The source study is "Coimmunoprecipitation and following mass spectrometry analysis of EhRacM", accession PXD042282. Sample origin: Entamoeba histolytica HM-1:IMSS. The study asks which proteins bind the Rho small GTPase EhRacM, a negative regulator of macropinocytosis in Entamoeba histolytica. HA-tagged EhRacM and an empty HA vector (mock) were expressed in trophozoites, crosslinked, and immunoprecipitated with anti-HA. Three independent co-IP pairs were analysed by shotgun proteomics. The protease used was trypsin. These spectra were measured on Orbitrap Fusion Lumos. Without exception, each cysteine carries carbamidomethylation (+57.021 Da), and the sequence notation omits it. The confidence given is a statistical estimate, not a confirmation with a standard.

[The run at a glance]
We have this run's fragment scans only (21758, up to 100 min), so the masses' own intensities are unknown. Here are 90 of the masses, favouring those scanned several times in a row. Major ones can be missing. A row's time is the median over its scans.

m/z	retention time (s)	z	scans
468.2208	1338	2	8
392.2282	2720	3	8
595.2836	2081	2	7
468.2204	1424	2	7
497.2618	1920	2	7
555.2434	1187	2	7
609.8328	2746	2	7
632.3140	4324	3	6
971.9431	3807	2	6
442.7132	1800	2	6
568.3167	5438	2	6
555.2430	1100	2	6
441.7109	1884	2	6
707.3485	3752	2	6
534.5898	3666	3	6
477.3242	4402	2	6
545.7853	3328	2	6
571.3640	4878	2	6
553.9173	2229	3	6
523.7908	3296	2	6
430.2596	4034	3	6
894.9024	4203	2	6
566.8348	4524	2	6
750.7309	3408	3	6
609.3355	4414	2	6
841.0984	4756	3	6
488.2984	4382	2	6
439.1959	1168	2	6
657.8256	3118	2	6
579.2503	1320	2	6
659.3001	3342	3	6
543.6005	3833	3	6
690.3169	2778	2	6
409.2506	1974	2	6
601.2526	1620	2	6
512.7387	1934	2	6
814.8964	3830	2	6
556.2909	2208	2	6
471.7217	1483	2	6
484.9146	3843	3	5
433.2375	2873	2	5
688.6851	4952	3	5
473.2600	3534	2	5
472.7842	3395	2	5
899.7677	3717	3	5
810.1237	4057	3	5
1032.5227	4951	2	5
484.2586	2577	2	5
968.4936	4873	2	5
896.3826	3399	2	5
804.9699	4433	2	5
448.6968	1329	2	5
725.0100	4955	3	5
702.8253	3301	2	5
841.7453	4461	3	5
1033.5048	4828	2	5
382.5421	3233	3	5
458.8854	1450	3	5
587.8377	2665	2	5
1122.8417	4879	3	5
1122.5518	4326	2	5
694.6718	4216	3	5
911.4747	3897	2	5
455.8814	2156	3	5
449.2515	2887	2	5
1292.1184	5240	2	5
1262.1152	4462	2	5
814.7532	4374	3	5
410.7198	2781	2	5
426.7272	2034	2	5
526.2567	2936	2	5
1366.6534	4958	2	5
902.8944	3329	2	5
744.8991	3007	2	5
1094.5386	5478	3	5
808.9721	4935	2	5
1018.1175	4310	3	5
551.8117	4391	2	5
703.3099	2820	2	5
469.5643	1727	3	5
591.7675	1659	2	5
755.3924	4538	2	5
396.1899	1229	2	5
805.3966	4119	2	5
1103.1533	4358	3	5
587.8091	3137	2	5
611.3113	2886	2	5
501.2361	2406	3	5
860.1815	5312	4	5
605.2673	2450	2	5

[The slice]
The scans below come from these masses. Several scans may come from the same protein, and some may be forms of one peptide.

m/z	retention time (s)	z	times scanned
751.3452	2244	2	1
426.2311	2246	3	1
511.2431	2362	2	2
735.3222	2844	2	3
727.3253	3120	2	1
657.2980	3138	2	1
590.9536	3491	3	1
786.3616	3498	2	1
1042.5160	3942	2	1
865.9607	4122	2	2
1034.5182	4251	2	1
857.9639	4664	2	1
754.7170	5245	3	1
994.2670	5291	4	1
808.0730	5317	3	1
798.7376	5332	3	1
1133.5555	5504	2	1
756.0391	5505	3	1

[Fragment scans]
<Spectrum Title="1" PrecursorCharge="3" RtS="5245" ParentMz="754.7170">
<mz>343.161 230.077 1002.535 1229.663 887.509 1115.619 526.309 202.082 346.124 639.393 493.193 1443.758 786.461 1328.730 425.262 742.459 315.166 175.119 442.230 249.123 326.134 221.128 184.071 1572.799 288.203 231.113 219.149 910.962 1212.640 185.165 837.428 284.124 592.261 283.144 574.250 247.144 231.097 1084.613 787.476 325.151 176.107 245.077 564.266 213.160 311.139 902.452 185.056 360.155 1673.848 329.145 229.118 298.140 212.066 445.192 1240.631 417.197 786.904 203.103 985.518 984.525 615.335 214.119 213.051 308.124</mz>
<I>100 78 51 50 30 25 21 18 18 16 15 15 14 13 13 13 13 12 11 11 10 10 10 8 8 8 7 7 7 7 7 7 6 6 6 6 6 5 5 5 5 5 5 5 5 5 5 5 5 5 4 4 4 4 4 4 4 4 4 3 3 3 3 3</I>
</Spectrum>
Peptide: NDLVFTEDVNLDTFLTHLR
Chance of being right: 0.99
Not ruled out: n/a
Source protein: Protein transport protein SEC23 (EHI_008730, A0A8U0WPW4)
Fragment annotation:
ion	m/z
b3	343.161
b2	230.077
y8	1002.535
y10	1229.663
y7	887.509
y9	1115.619
y4	526.309
a2	202.082
internal TED	346.124
y5	639.393
internal FTED	493.193
y12	1443.758
y6	786.461
y11	1328.730
y3	425.262
a3	315.166
y1	175.119
b4	442.230
internal FT	249.123
b3-NH3	326.134
internal FT-CO	221.128
y13	1572.799
y2	288.203
internal FT-H2O	231.113
internal VF-CO	219.149
y15²⁺	910.962
y10-NH3	1212.640
internal LV-CO	185.165
y14²⁺	837.428
internal VF	247.144
internal TE	231.097
b3-H2O	325.151
internal ED	245.077
internal LV	213.160
y15-NH3²⁺	902.452
y14	1673.848
internal DVN	329.145
internal DL	229.118
b2-H2O	212.066
internal TEDV	445.192
y13²⁺	786.904
internal TE-CO	203.103
y8-NH3	985.518
y8-H2O	984.525
y10²⁺	615.335
internal VN	214.119
b2-NH3	213.051

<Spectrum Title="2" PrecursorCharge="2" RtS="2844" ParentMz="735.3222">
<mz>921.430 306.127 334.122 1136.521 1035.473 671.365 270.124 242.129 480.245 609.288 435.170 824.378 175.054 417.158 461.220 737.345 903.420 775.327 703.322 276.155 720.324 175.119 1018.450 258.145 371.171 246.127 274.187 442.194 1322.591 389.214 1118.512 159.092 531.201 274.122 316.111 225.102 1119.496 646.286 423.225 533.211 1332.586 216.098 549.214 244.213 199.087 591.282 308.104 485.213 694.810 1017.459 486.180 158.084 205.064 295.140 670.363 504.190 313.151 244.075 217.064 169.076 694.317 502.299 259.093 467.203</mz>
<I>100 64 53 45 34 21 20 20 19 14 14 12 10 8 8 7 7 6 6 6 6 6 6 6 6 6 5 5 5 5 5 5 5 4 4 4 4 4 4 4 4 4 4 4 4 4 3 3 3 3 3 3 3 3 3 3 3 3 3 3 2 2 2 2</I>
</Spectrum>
Peptide: M[Oxidation]WTNPSQEGFEK
Chance of being right: 0.99
Not ruled out: n/a
Source protein: Protein transport protein SEC23 (EHI_008730, A0A8U0WPW4)
Fragment annotation:
ion	m/z
y8	921.430
a2	306.127
b2	334.122
y10	1136.521
y9	1035.473
b2-CH4SO	270.124
y4	480.245
y5	609.288
b3	435.170
y7	824.378
b3-H2O	417.158
y8²⁺	461.220
y6	737.345
y8-H2O	903.420
p-CH4SO²⁺	703.322
y2	276.155
y6-NH3	720.324
y9-NH3	1018.450
y2-H2O	258.145
b3-CH4SO	371.171
internal PSQE	442.194
y11	1322.591
y10-H2O	1118.512
imm W	159.092
b4-H2O	531.201
b2-H2O	316.111
y10-NH3	1119.496
internal PSQEGF	646.286
y3	423.225
internal TN	216.098
b4	549.214
y5-H2O	591.282
b4-CH4SO	485.213
y9-H2O	1017.459
internal TNP-H2O	295.140
internal TNP	313.151

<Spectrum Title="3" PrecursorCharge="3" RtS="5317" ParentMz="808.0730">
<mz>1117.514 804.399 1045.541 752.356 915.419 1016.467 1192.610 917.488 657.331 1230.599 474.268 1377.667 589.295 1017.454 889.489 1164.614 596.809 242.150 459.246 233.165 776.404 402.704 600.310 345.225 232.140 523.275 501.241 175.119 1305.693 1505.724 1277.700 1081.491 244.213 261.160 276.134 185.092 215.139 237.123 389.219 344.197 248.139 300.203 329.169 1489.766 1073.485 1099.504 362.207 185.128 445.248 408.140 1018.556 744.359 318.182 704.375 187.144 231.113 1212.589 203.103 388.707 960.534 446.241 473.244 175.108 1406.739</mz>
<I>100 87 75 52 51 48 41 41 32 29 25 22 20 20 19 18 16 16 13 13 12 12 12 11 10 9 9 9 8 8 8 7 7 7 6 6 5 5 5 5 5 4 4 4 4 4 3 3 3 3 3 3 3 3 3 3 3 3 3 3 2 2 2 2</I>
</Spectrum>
Peptide: RTNEVGFIQFITTYYDELGR
Chance of being right: 0.99
Not ruled out: n/a
Source protein: Protein transport protein SEC23 (EHI_008730, A0A8U0WPW4)
Fragment annotation:
ion	m/z
y9	1117.514
b7	804.399
b9	1045.541
y6	752.356
y7	915.419
y8	1016.467
b10	1192.610
b8	917.488
b6	657.331
y10	1230.599
y4	474.268
y11	1377.667
y5	589.295
a8	889.489
a10	1164.614
b10²⁺	596.809
internal IQ	242.150
b8²⁺	459.246
internal FI-CO	233.165
a7	776.404
b7²⁺	402.704
b5	600.310
y3	345.225
y2	232.140
b9²⁺	523.275
b4	501.241
y1	175.119
b11	1305.693
y12	1505.724
a11	1277.700
internal FI	261.160
internal QF	276.134
internal TT-H2O	185.092
internal IT	215.139
internal FIQ	389.219
internal FIT-H2O	344.197
internal QF-CO	248.139
b6²⁺	329.169
b13-H2O	1489.766
y9-H2O	1099.504
internal FIT	362.207
internal YDE	408.140
y12-H2O²⁺	744.359
internal GFI	318.182
internal IT-CO	187.144
y10-H2O	1212.589
internal TT	203.103
internal GFIQ	446.241
a4	473.244
internal TT-CO	175.108
b12	1406.739

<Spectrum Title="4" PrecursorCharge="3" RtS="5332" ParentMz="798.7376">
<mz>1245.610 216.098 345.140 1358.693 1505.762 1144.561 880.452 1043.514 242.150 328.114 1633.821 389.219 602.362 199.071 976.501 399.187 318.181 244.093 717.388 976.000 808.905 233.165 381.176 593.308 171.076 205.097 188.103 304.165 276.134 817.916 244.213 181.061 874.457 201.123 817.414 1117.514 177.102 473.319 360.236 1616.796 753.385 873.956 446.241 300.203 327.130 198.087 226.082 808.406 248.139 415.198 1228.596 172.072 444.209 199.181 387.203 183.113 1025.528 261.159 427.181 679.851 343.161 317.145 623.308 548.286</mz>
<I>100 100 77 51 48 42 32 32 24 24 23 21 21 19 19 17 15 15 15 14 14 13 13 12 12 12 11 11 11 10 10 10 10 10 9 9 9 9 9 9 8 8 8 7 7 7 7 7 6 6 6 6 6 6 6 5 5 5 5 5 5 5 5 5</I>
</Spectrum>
Peptide: TNEVGFIQFITTYYDELGRK
Chance of being right: 0.99
Not ruled out: n/a
Source protein: Protein transport protein SEC23 (EHI_008730, A0A8U0WPW4)
Fragment annotation:
ion	m/z
y10	1245.610
b2	216.098
b3	345.140
y11	1358.693
y12	1505.762
y9	1144.561
y7	880.452
y8	1043.514
internal IQ	242.150
b3-NH3	328.114
y13	1633.821
internal FIQ	389.219
y5	602.362
b2-NH3	199.071
y16²⁺ isotope	976.501
internal GFI	318.181
internal NE	244.093
y6	717.388
y16²⁺	976.000
y13-NH3²⁺	808.905
internal FI-CO	233.165
internal GF	205.097
a2	188.103
internal VGF	304.165
internal QF	276.134
y13²⁺ isotope	817.916
y14²⁺ isotope	874.457
y13²⁺	817.414
internal GF-CO	177.102
y4	473.319
y3	360.236
y13-NH3	1616.796
y12²⁺	753.385
y14²⁺	873.956
internal GFIQ	446.241
b3-H2O	327.130
b2-H2O	198.087
internal NE-H2O	226.082
y13-H2O²⁺	808.406
internal QF-CO	248.139
b4	444.209
y17²⁺	1025.528
internal FI	261.159
b4-NH3	427.181
y11²⁺	679.851
internal NEV	343.161
a3	317.145
y10²⁺	623.308

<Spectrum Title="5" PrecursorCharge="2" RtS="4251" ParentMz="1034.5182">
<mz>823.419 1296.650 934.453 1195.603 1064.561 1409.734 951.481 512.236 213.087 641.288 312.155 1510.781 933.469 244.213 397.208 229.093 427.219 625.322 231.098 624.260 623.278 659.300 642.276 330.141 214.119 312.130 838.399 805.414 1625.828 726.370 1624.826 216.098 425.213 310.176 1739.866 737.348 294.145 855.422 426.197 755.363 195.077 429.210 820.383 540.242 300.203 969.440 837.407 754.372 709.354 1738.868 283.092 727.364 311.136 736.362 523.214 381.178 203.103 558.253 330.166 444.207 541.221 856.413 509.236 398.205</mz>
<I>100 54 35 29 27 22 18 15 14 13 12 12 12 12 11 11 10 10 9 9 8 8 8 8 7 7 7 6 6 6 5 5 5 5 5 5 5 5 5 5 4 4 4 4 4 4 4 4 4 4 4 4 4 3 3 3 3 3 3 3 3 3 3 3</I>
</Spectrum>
Peptide: ETVNNTLTMIQPTLDSYK
Chance of being right: 0.99
Not ruled out: n/a
Source protein: Protein transport protein SEC23 (EHI_008730, A0A8U0WPW4)
Fragment annotation:
ion	m/z
y7	823.419
y11	1296.650
y8-NH3	934.453
y10	1195.603
y9	1064.561
y12	1409.734
y8	951.481
y4	512.236
b2-H2O	213.087
b6-H2O	641.288
b3-H2O	312.155
y13	1510.781
y8-H2O	933.469
y3	397.208
internal NN	229.093
internal PTLD	427.219
y5	625.322
b2	231.098
b6	659.300
b6-NH3	642.276
internal NNT	330.141
internal VN	214.119
internal NNT-H2O	312.130
y7-H2O	805.414
y14 isotope	1625.828
y6	726.370
y14	1624.826
internal NT	216.098
y2	310.176
y15 isotope	1739.866
b8-H2O	855.422
b4-H2O	426.197
b7-NH3	755.363
internal TVNN	429.210
b5-H2O	540.242
b7-H2O	754.372
y15	1738.868
a2	203.103
b5	558.253
b3	330.166
b4	444.207
b5-NH3	541.221
b8-NH3	856.413

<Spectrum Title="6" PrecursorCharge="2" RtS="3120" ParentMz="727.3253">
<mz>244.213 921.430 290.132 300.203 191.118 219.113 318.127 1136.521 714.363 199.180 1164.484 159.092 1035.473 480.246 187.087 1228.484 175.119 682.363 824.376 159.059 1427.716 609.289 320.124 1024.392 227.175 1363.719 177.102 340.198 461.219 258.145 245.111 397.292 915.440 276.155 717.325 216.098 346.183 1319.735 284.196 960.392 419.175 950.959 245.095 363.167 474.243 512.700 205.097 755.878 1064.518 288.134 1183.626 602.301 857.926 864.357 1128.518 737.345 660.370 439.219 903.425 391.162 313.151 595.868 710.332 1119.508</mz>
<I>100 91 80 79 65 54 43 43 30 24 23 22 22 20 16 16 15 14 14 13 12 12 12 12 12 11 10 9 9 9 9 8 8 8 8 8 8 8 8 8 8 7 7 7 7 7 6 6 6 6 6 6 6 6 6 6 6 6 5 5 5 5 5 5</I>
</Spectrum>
Relative to scan 2, the neutral mass is about 15.99 Da lighter. The peaks in common include scan 2's y4, y5, y6, y7, y8, y8²⁺, y9 and y10. Moved by the same mass: scan 2's b2 to 318.127, b3 to 419.175.
Peptide: MWTNPSQEGFEK
Chance of being right: 0.99
Not ruled out: n/a
Source protein: Protein transport protein SEC23 (EHI_008730, A0A8U0WPW4)
Fragment annotation:
ion	m/z
y8	921.430
a2	290.132
b2	318.127
y10	1136.521
imm W	159.092
y9	1035.473
y4	480.246
y7	824.376
y5	609.289
y8²⁺	461.219
y2-H2O	258.145
y2	276.155
b3	419.175
y6	737.345
y8-H2O	903.425
internal TNP	313.151

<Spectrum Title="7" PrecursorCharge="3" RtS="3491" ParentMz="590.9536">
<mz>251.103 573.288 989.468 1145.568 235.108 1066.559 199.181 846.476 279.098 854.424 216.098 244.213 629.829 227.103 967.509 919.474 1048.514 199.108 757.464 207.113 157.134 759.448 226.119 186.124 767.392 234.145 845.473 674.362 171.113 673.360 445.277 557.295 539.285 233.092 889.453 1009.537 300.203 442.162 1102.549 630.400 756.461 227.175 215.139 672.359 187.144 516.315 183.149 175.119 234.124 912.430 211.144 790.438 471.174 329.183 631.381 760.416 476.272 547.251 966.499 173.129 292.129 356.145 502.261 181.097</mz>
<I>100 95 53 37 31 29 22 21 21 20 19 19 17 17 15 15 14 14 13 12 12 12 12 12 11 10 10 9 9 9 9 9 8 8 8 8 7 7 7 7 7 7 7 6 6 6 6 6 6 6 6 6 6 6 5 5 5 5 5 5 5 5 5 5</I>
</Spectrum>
Peptide: DYYALPEEDAKELSK
Chance of being right: 0.99
Not ruled out: n/a
Source protein: Protein transport protein SEC23 (EHI_008730, A0A8U0WPW4)
Fragment annotation:
ion	m/z
a2	251.103
y10²⁺	573.288
y10	1145.568
b2	279.098
y11²⁺	629.829
y8	919.474
y9	1048.514
y2	234.145
b3	442.162
y7	790.438
internal PEED	471.174
y4	476.272
internal PEE	356.145
Probable second peptide in the scan: TNLSSELGFSK (2+), giving b2 216.098, b3 329.183, y7 767.392, y8 854.424, y9 967.509

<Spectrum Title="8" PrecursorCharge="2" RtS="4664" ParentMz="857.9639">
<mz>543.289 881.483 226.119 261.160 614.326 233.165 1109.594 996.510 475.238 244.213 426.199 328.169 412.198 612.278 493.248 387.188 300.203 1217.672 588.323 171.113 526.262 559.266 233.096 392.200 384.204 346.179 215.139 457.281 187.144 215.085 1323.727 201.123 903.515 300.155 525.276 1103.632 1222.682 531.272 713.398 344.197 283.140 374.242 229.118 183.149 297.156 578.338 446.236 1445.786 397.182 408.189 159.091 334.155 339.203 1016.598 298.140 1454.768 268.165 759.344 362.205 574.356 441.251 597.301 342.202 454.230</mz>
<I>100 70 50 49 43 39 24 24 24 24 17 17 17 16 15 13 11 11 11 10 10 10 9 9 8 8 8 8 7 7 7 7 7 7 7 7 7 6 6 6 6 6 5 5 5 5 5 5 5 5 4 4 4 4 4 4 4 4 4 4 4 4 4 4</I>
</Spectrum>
Peptide: FLMTILDPAVAPGQNK
Chance of being right: 0.99
Not ruled out: n/a
Source protein: Protein transport protein SEC23 (EHI_008730, A0A8U0WPW4)
Fragment annotation:
ion	m/z
y5	543.289
y9	881.483
internal APG	226.119
b2	261.160
y6	614.326
a2	233.165
y11	1109.594
y10	996.510
b4-H2O	475.238
internal LMT-H2O	328.169
b4	493.248
b5-H2O	588.323
internal AV	171.113
y5-NH3	526.262
internal MT	233.096
b3	392.200
y8-NH3²⁺	384.204
internal LMT	346.179
internal TI	215.139
internal TI-CO	187.144
internal MT-H2O	215.085
y13	1323.727
internal LD-CO	201.123
y12	1222.682
y7	713.398
internal PGQ	283.140
internal LD	229.118
y4	446.236
internal PGQN	397.182
internal PAVA	339.203
b14	1454.768
internal PAV	268.165
y6-NH3	597.301
internal ILD	342.202

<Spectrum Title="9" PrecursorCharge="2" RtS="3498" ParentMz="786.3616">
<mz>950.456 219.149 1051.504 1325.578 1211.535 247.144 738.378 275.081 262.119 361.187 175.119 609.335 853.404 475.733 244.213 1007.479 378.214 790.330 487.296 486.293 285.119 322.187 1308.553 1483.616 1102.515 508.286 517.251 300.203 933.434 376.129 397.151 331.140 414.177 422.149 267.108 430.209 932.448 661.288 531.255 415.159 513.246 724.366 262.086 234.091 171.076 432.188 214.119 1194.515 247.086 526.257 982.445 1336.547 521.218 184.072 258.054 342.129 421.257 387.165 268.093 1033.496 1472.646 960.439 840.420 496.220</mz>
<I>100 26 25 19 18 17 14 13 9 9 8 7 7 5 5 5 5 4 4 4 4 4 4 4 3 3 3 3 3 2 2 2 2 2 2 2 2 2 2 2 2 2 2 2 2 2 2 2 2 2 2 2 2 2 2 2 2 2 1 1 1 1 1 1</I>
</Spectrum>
Peptide: VFNCTPDETSVFR
Chance of being right: 0.99
Not ruled out: n/a
Source protein: Protein transport protein SEC23 (EHI_008730, A0A8U0WPW4)
Fragment annotation:
ion	m/z
y8	950.456
a2	219.149
y9	1051.504
y11	1325.578
y10	1211.535
b2	247.144
y6	738.378
internal NC	275.081
internal FN	262.119
b3	361.187
y1	175.119
y5	609.335
y7	853.404
y8²⁺	475.733
y2	322.187
y11-NH3	1308.553
y4	508.286
y9-H2O²⁺	517.251
y8-NH3	933.434
internal NCT	376.129
internal FNC	422.149
y8-H2O	932.448
internal CT	262.086
internal CT-CO	234.091
y10-NH3	1194.515
internal NC-CO	247.086
y9²⁺	526.257
b4	521.218
internal PDE	342.129
y3	421.257
y9-H2O	1033.496
y12	1472.646

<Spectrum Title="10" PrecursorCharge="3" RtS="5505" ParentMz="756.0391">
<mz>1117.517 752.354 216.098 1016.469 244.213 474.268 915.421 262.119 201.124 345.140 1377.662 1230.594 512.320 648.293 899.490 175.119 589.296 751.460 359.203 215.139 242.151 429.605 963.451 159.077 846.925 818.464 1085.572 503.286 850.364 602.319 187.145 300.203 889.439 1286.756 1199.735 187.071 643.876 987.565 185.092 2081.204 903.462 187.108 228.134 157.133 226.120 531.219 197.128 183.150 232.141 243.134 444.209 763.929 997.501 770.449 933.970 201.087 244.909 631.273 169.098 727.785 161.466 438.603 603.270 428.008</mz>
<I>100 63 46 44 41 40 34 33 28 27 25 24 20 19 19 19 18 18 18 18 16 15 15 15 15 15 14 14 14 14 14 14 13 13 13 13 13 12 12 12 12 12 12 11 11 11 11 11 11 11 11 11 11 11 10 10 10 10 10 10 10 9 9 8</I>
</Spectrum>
Compared with scan 4, the neutral mass is about 128.10 Da lighter. Shared peaks include that scan's b2, b3 and b4. Shifted by that mass: scan 4's y3 to 232.141 (y2 here), y5 to 474.268 (y4 here), y6 to 589.296 (y5 here), y7 to 752.354 (y6 here), y8 to 915.421 (y7 here).
Peptide: TNEVGFIQFITTYYDELGR
Chance of being right: 0.99
Not ruled out: n/a
Source protein: Protein transport protein SEC23 (EHI_008730, A0A8U0WPW4)
Fragment annotation:
ion	m/z
y9	1117.517
y6	752.354
b2	216.098
y8	1016.469
y4	474.268
y7	915.421
b3	345.140
y11	1377.662
y10	1230.594
b6	648.293
y1	175.119
y5	589.296
internal IT	215.139
internal IQ	242.151
internal IT-CO	187.145
b8	889.439
internal IT-H2O	197.128
y2	232.141
internal EL	243.134
b4	444.209
b6-NH3	631.273

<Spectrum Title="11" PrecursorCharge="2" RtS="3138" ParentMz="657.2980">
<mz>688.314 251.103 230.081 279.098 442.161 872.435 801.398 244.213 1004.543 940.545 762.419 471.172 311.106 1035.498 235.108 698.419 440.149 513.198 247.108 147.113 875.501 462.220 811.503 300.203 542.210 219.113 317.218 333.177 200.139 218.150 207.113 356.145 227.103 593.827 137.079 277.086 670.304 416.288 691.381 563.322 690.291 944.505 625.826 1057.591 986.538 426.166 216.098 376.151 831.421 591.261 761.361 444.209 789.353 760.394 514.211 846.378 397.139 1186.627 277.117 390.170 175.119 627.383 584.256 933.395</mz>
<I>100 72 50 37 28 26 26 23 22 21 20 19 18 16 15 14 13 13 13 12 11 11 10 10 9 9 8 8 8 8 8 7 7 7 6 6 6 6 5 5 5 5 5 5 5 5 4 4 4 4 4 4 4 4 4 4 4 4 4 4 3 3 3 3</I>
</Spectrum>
Relative to scan 7, this peptide measures about 457.26 Da lighter. Recurring here: that scan's b2 and b3. Moved by the same mass: scan 7's y7 to 333.177 (y3 here), y8 to 462.220 (y4 here), y9 to 591.261 (y5 here), y10 to 688.314 (y6 here).
Peptide: DYYALPEEDAK
Chance of being right: 0.99
Not ruled out: n/a
Source protein: Protein transport protein SEC23 (EHI_008730, A0A8U0WPW4)
Fragment annotation:
ion	m/z
y6	688.314
a2	251.103
b2	279.098
b3	442.161
y8	872.435
y7	801.398
internal PEED	471.172
y9	1035.498
internal YA	235.108
b4	513.198
y1	147.113
y4	462.220
internal PEEDA	542.210
y3	333.177
y2-H2O	200.139
y2	218.150
internal YA-CO	207.113
internal PEE	356.145
internal PE	227.103
y6-H2O	670.304
y5	591.261
y4-H2O	444.209
Probable second peptide in the scan: YM[Oxidation]ELAQM[Oxidation]VGLK (2+), giving b2 311.106, y3 317.218, y4 416.288, b3 440.149, y5 563.322, y6 691.381, y7 762.419, y8 875.501, y9 1004.543

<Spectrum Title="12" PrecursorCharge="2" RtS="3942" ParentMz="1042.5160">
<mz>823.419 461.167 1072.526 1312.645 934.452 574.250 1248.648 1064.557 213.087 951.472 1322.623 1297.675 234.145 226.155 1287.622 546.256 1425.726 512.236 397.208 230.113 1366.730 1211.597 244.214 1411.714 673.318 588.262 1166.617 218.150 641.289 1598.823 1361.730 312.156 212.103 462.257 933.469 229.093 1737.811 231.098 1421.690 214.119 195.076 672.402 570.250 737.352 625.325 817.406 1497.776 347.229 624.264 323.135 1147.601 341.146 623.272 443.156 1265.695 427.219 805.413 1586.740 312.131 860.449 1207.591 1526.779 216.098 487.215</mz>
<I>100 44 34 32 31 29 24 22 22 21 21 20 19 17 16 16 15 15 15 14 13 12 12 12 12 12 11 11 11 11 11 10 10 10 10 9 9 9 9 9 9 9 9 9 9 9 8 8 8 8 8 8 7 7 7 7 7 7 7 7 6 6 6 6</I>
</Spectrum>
Against scan 5, this peptide measures about 16.00 Da heavier. Shared peaks include that scan's b2, y3, y4, y5, y7, y8 and y9. Moved by the same mass: scan 5's y10 to 1211.597, y11 to 1312.645, y12 to 1425.726, y13 to 1526.779.
Peptide: ETVNNTLTM[Oxidation]IQPTLDSYK
Chance of being right: 0.99
Not ruled out: n/a
Source protein: Protein transport protein SEC23 (EHI_008730, A0A8U0WPW4)
Fragment annotation:
ion	m/z
y7	823.419
y11	1312.645
y8-NH3	934.452
y11-CH4SO	1248.648
y9	1064.557
b2-H2O	213.087
y8	951.472
y12	1425.726
y4	512.236
y3	397.208
y10	1211.597
b6-H2O	641.289
y12-CH4SO	1361.730
b3-H2O	312.156
y8-H2O	933.469
b2	231.098
y5	625.325
y10-CH4SO	1147.601
internal PTLD	427.219
y7-H2O	805.413
y13	1526.779

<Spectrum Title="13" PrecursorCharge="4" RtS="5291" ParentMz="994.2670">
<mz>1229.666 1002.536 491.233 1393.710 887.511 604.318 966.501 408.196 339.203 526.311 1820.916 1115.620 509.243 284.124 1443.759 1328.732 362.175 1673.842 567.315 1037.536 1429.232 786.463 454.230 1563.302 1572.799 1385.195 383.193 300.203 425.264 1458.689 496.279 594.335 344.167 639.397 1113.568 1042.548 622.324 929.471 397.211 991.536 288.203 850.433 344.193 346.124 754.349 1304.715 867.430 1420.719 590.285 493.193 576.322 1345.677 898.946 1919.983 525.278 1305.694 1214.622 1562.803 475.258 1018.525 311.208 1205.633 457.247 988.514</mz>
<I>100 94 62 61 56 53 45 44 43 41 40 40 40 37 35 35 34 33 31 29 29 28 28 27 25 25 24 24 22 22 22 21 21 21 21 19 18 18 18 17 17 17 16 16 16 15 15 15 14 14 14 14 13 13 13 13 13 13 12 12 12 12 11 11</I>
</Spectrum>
Compared with scan 1, the neutral mass is about 1711.91 Da heavier. The peaks in common include that scan's y7, y8, y9, y10, y11, y12, y13 and y14.
Peptide: FLM[Oxidation]TILDPAVAPGQNKNDLVFTEDVNLDTFLTHLR
Chance of being right: 0.99
Not ruled out: n/a
Source protein: Protein transport protein SEC23 (EHI_008730, A0A8U0WPW4)
Fragment annotation:
ion	m/z
y10	1229.666
y8	1002.536
b4-H2O	491.233
y24²⁺	1393.710
y7	887.511
b5-H2O	604.318
b3	408.196
internal PAVA	339.203
y4	526.311
y15	1820.916
y9	1115.620
b4	509.243
internal DPA	284.124
y12	1443.759
y11	1328.732
internal LM[Oxidation]T	362.175
y14	1673.842
y25²⁺	1429.232
y6	786.463
y28²⁺ isotope	1563.302
y13	1572.799
y24-NH3²⁺	1385.195
internal DPAV	383.193
y3	425.264
a5	594.335
y5	639.397
b5	622.324
y24³⁺	929.471
internal LDPA	397.211
y2	288.203
b7	850.433
internal TED	346.124
y25-NH3²⁺	1420.719
internal FTED	493.193
y16	1919.983
internal PGQNK	525.278
y28²⁺	1562.803
internal LM[Oxidation]TI	475.258
b9	1018.525

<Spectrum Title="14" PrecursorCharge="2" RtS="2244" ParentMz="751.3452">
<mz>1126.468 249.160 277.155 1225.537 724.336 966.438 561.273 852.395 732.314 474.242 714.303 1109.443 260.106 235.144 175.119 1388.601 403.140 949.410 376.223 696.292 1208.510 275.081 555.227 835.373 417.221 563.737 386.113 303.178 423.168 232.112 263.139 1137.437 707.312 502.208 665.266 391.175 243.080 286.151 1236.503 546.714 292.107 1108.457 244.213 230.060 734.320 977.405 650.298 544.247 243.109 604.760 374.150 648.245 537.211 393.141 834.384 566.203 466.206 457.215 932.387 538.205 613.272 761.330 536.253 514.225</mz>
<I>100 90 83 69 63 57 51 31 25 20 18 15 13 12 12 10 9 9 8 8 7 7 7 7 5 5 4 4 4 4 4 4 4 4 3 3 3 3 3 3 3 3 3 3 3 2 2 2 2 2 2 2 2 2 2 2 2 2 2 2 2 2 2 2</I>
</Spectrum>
Peptide: IYVCNQYSGNQR
Chance of being right: 0.99
Not ruled out: n/a
Source protein: Protein transport protein SEC23 (EHI_008730, A0A8U0WPW4)
Fragment annotation:
ion	m/z
y9	1126.468
a2	249.160
b2	277.155
y10	1225.537
y6	724.336
y8	966.438
y5	561.273
y7	852.395
y4	474.242
y9-NH3	1109.443
internal VC	260.106
internal YV-CO	235.144
y1	175.119
y11	1388.601
internal CNQ	403.140
y8-NH3	949.410
b3	376.223
y10-NH3	1208.510
internal CN	275.081
y9-NH3²⁺	555.227
y7-NH3	835.373
y3	417.221
y9²⁺	563.737
y2	303.178
internal YVC	423.168
internal VC-CO	232.112
internal YV	263.139
y6-NH3	707.312
internal VCNQ	502.208
y2-NH3	286.151
y9-H2O	1108.457
b5	650.298
y5-NH3	544.247
internal NQ	243.109
y10-NH3²⁺	604.760
internal VCN	374.150
internal YVCN	537.211
y7-H2O	834.384
internal CNQY	566.203
y4-NH3	457.215
y10²⁺	613.272
b6-NH3	761.330
b4	536.253

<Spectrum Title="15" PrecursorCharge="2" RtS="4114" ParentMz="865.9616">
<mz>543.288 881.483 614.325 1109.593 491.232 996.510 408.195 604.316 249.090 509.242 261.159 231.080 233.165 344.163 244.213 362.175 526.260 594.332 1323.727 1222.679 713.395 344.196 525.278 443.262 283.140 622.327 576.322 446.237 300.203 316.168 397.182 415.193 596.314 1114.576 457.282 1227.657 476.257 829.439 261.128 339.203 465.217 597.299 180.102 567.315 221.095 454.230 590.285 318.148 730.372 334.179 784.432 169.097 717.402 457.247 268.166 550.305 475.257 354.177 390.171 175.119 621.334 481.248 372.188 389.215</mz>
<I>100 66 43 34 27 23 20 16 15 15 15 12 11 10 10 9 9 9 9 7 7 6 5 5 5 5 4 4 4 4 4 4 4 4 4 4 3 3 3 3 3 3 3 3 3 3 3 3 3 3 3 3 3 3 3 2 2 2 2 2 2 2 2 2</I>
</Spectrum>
Compared with scan 8, this peptide measures about 16.00 Da heavier. Shared peaks include that scan's y5, y6, y7, y9, y10, y11, y12 and y13. Moved by the same mass: that scan's b3 to 408.195, b4 to 509.242.
Peptide: FLM[Oxidation]TILDPAVAPGQNK
Chance of being right: 0.99
Not ruled out: n/a
Source protein: Protein transport protein SEC23 (EHI_008730, A0A8U0WPW4)
Fragment annotation:
ion	m/z
y5	543.288
y9	881.483
y6	614.325
y11	1109.593
b4-H2O	491.232
y10	996.510
b3	408.195
b5-H2O	604.316
internal M[Oxidation]T	249.090
b4	509.242
b2	261.159
internal M[Oxidation]T-H2O	231.080
a2	233.165
internal LM[Oxidation]T-H2O	344.163
internal LM[Oxidation]T	362.175
y5-NH3	526.260
a5	594.332
y13	1323.727
y12	1222.679
y7	713.395
b3-CH4SO	344.196
internal PGQ	283.140
b5	622.327
y4	446.237
internal PGQN	397.182
internal LM[Oxidation]	261.128
internal PAVA	339.203
y6-NH3	597.299
internal M[Oxidation]T-CO	221.095
y8	784.432
internal PA	169.097
b6-H2O	717.402
internal PAV	268.166
internal LM[Oxidation]TI	475.257
internal APGQ	354.177
a4	481.248
y3-NH3	372.188
y3	389.215

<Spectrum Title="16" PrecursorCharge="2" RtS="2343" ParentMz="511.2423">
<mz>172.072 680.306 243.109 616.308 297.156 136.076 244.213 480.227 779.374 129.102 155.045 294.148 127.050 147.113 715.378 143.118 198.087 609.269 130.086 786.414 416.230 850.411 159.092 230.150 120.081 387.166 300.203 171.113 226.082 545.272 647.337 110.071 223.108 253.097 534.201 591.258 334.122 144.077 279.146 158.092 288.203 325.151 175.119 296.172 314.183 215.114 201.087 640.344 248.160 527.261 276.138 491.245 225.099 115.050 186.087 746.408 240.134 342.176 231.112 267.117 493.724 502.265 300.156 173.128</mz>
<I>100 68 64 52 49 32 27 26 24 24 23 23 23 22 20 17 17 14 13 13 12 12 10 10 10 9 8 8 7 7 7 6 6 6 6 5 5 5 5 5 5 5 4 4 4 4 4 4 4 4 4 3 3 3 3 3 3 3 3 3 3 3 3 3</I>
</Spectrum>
Peptide: GNAVAEWM[Oxidation]K
Chance of being right: 0.99
Not ruled out: n/a
Source protein: Protein transport protein SEC23 (EHI_008730, A0A8U0WPW4)
Fragment annotation:
ion	m/z
b2	172.072
y5	680.306
b3	243.109
y5-CH4SO	616.308
y3	480.227
y6	779.374
y1-H2O	129.102
b2-NH3	155.045
y2	294.148
y1	147.113
y6-CH4SO	715.378
internal AV-CO	143.118
y4	609.269
y1-NH3	130.086
y7-CH4SO	786.414
y3-CH4SO	416.230
y7	850.411
imm W	159.092
y2-CH4SO	230.150
internal AEW	387.166
internal AV	171.113
b3-NH3	226.082
y4-CH4SO	545.272
internal AEWM[Oxidation]	534.201
y4-H2O	591.258
internal WM[Oxidation]	334.122
a2	144.077
internal NA-CO	158.092
b4-NH3	325.151
a4	314.183
a3	215.114
internal AE	201.087
y2-H2O	276.138
b3-H2O	225.099
internal NA	186.087
b4	342.176
internal VAE	300.156

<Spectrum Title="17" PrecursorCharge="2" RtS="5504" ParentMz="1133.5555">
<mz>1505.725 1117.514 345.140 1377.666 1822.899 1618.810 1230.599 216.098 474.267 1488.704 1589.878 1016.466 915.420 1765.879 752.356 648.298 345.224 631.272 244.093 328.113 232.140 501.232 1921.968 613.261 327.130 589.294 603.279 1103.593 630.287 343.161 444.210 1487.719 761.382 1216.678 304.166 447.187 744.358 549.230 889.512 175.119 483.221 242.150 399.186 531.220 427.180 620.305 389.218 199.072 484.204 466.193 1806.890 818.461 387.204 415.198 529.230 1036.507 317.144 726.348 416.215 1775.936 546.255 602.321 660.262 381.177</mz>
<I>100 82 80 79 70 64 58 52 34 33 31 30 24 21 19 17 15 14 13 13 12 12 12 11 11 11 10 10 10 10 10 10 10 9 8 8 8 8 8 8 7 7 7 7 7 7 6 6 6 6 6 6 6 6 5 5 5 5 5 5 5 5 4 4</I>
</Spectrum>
The same neutral mass as scan 10, at another charge and at about the same time. Shared peaks include that scan's y4, y5, y6, y7, y8, y9, y10 and y11.
Peptide: TNEVGFIQFITTYYDELGR
Chance of being right: 0.99
Not ruled out: n/a
Source protein: Protein transport protein SEC23 (EHI_008730, A0A8U0WPW4)
Fragment annotation:
ion	m/z
y12	1505.725
y9	1117.514
b3	345.140
y11	1377.666
y15	1822.899
y13	1618.810
y10	1230.599
b2	216.098
y4	474.267
y12-NH3	1488.704
y8	1016.466
y7	915.420
y14	1765.879
y6	752.356
b6	648.298
y3	345.224
b6-NH3	631.272
internal NE	244.093
b3-NH3	328.113
y2	232.140
b5	501.232
y16	1921.968
b3-H2O	327.130
y5	589.294
b6-H2O	630.287
internal NEV	343.161
b4	444.210
y12-H2O	1487.719
b7	761.382
internal VGF	304.166
b7-NH3	744.358
y1	175.119
b5-H2O	483.221
internal IQ	242.150
b4-NH3	427.180
a6	620.305
internal FIQ	389.218
b2-NH3	199.072
b5-NH3	484.204
internal TTYY	529.230
b9	1036.507
a3	317.144
a4	416.215
Probable second peptide in the scan: EAGSFGEPLYLDVATTLLDAGK (2+), giving b6 549.230, y8 818.461, y11 1103.593, y12 1216.678, y15 1589.878, y17 1775.936

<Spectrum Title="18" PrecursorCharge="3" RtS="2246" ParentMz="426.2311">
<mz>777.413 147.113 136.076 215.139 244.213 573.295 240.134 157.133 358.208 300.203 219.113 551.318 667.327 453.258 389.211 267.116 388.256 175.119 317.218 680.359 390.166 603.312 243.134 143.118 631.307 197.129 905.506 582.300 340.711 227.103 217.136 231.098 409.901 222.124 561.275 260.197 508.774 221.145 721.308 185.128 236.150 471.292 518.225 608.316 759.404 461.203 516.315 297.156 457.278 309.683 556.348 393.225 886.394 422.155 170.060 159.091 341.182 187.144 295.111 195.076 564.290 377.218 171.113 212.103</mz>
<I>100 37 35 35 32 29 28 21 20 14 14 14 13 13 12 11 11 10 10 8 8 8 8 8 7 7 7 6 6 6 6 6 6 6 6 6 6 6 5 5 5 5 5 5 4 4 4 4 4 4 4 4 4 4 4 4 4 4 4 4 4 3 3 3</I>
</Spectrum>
Peptide: LEEKPEYAGLK
Chance of being right: 0.99
Not ruled out: n/a
Source protein: Protein transport protein SEC23 (EHI_008730, A0A8U0WPW4)
Fragment annotation:
ion	m/z
y7	777.413
y1	147.113
imm Y	136.076
a2	215.139
y10-H2O²⁺	573.295
y5	551.318
y8²⁺	453.258
y7²⁺	389.211
y4	388.256
y3	317.218
y6	680.359
internal PEY	390.166
b2	243.134
internal GL-CO	143.118
internal PEYAGL	631.307
y8	905.506
y10²⁺	582.300
internal PE	227.103
y2	260.197
y9-H2O²⁺	508.774
internal PEYAG	518.225
y7-H2O	759.404
internal PEYA	461.203
internal GL	171.113

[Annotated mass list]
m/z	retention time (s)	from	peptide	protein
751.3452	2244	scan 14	IYVCNQYSGNQR	Protein transport protein SEC23 (A0A8U0WPW4)
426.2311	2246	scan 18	LEEKPEYAGLK	Protein transport protein SEC23 (A0A8U0WPW4)
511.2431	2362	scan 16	GNAVAEWM[Oxidation]K	Protein transport protein SEC23 (A0A8U0WPW4)
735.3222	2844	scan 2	M[Oxidation]WTNPSQEGFEK	Protein transport protein SEC23 (A0A8U0WPW4)
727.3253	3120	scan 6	MWTNPSQEGFEK	Protein transport protein SEC23 (A0A8U0WPW4)
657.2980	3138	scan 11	DYYALPEEDAK	Protein transport protein SEC23 (A0A8U0WPW4)
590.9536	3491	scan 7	DYYALPEEDAKELSK	Protein transport protein SEC23 (A0A8U0WPW4)
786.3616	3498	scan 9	VFNCTPDETSVFR	Protein transport protein SEC23 (A0A8U0WPW4)
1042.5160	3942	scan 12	ETVNNTLTM[Oxidation]IQPTLDSYK	Protein transport protein SEC23 (A0A8U0WPW4)
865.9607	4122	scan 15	FLM[Oxidation]TILDPAVAPGQNK	Protein transport protein SEC23 (A0A8U0WPW4)
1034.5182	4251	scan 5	ETVNNTLTMIQPTLDSYK	Protein transport protein SEC23 (A0A8U0WPW4)
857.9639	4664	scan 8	FLMTILDPAVAPGQNK	Protein transport protein SEC23 (A0A8U0WPW4)
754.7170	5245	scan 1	NDLVFTEDVNLDTFLTHLR	Protein transport protein SEC23 (A0A8U0WPW4)
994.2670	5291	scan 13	FLM[Oxidation]TILDPAVAPGQNKNDLVFTEDVNLDTFLTHLR	Protein transport protein SEC23 (A0A8U0WPW4)
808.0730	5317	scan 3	RTNEVGFIQFITTYYDELGR	Protein transport protein SEC23 (A0A8U0WPW4)
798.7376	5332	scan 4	TNEVGFIQFITTYYDELGRK	Protein transport protein SEC23 (A0A8U0WPW4)
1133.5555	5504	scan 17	TNEVGFIQFITTYYDELGR	Protein transport protein SEC23 (A0A8U0WPW4)
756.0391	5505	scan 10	TNEVGFIQFITTYYDELGR	Protein transport protein SEC23 (A0A8U0WPW4)

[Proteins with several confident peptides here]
- Scans 1, 2, 3, 4, 5, 6, 7, 8, 9, 10, 11, 12, 13, 14, 15, 16, 17 and 18: 14 peptides of Protein transport protein SEC23 (EHI_008730, A0A8U0WPW4). These scans cover residues 432-452, 462-473, 553-565, 571-588, 622-630, 633-658 and 666-712 of its 721 residues.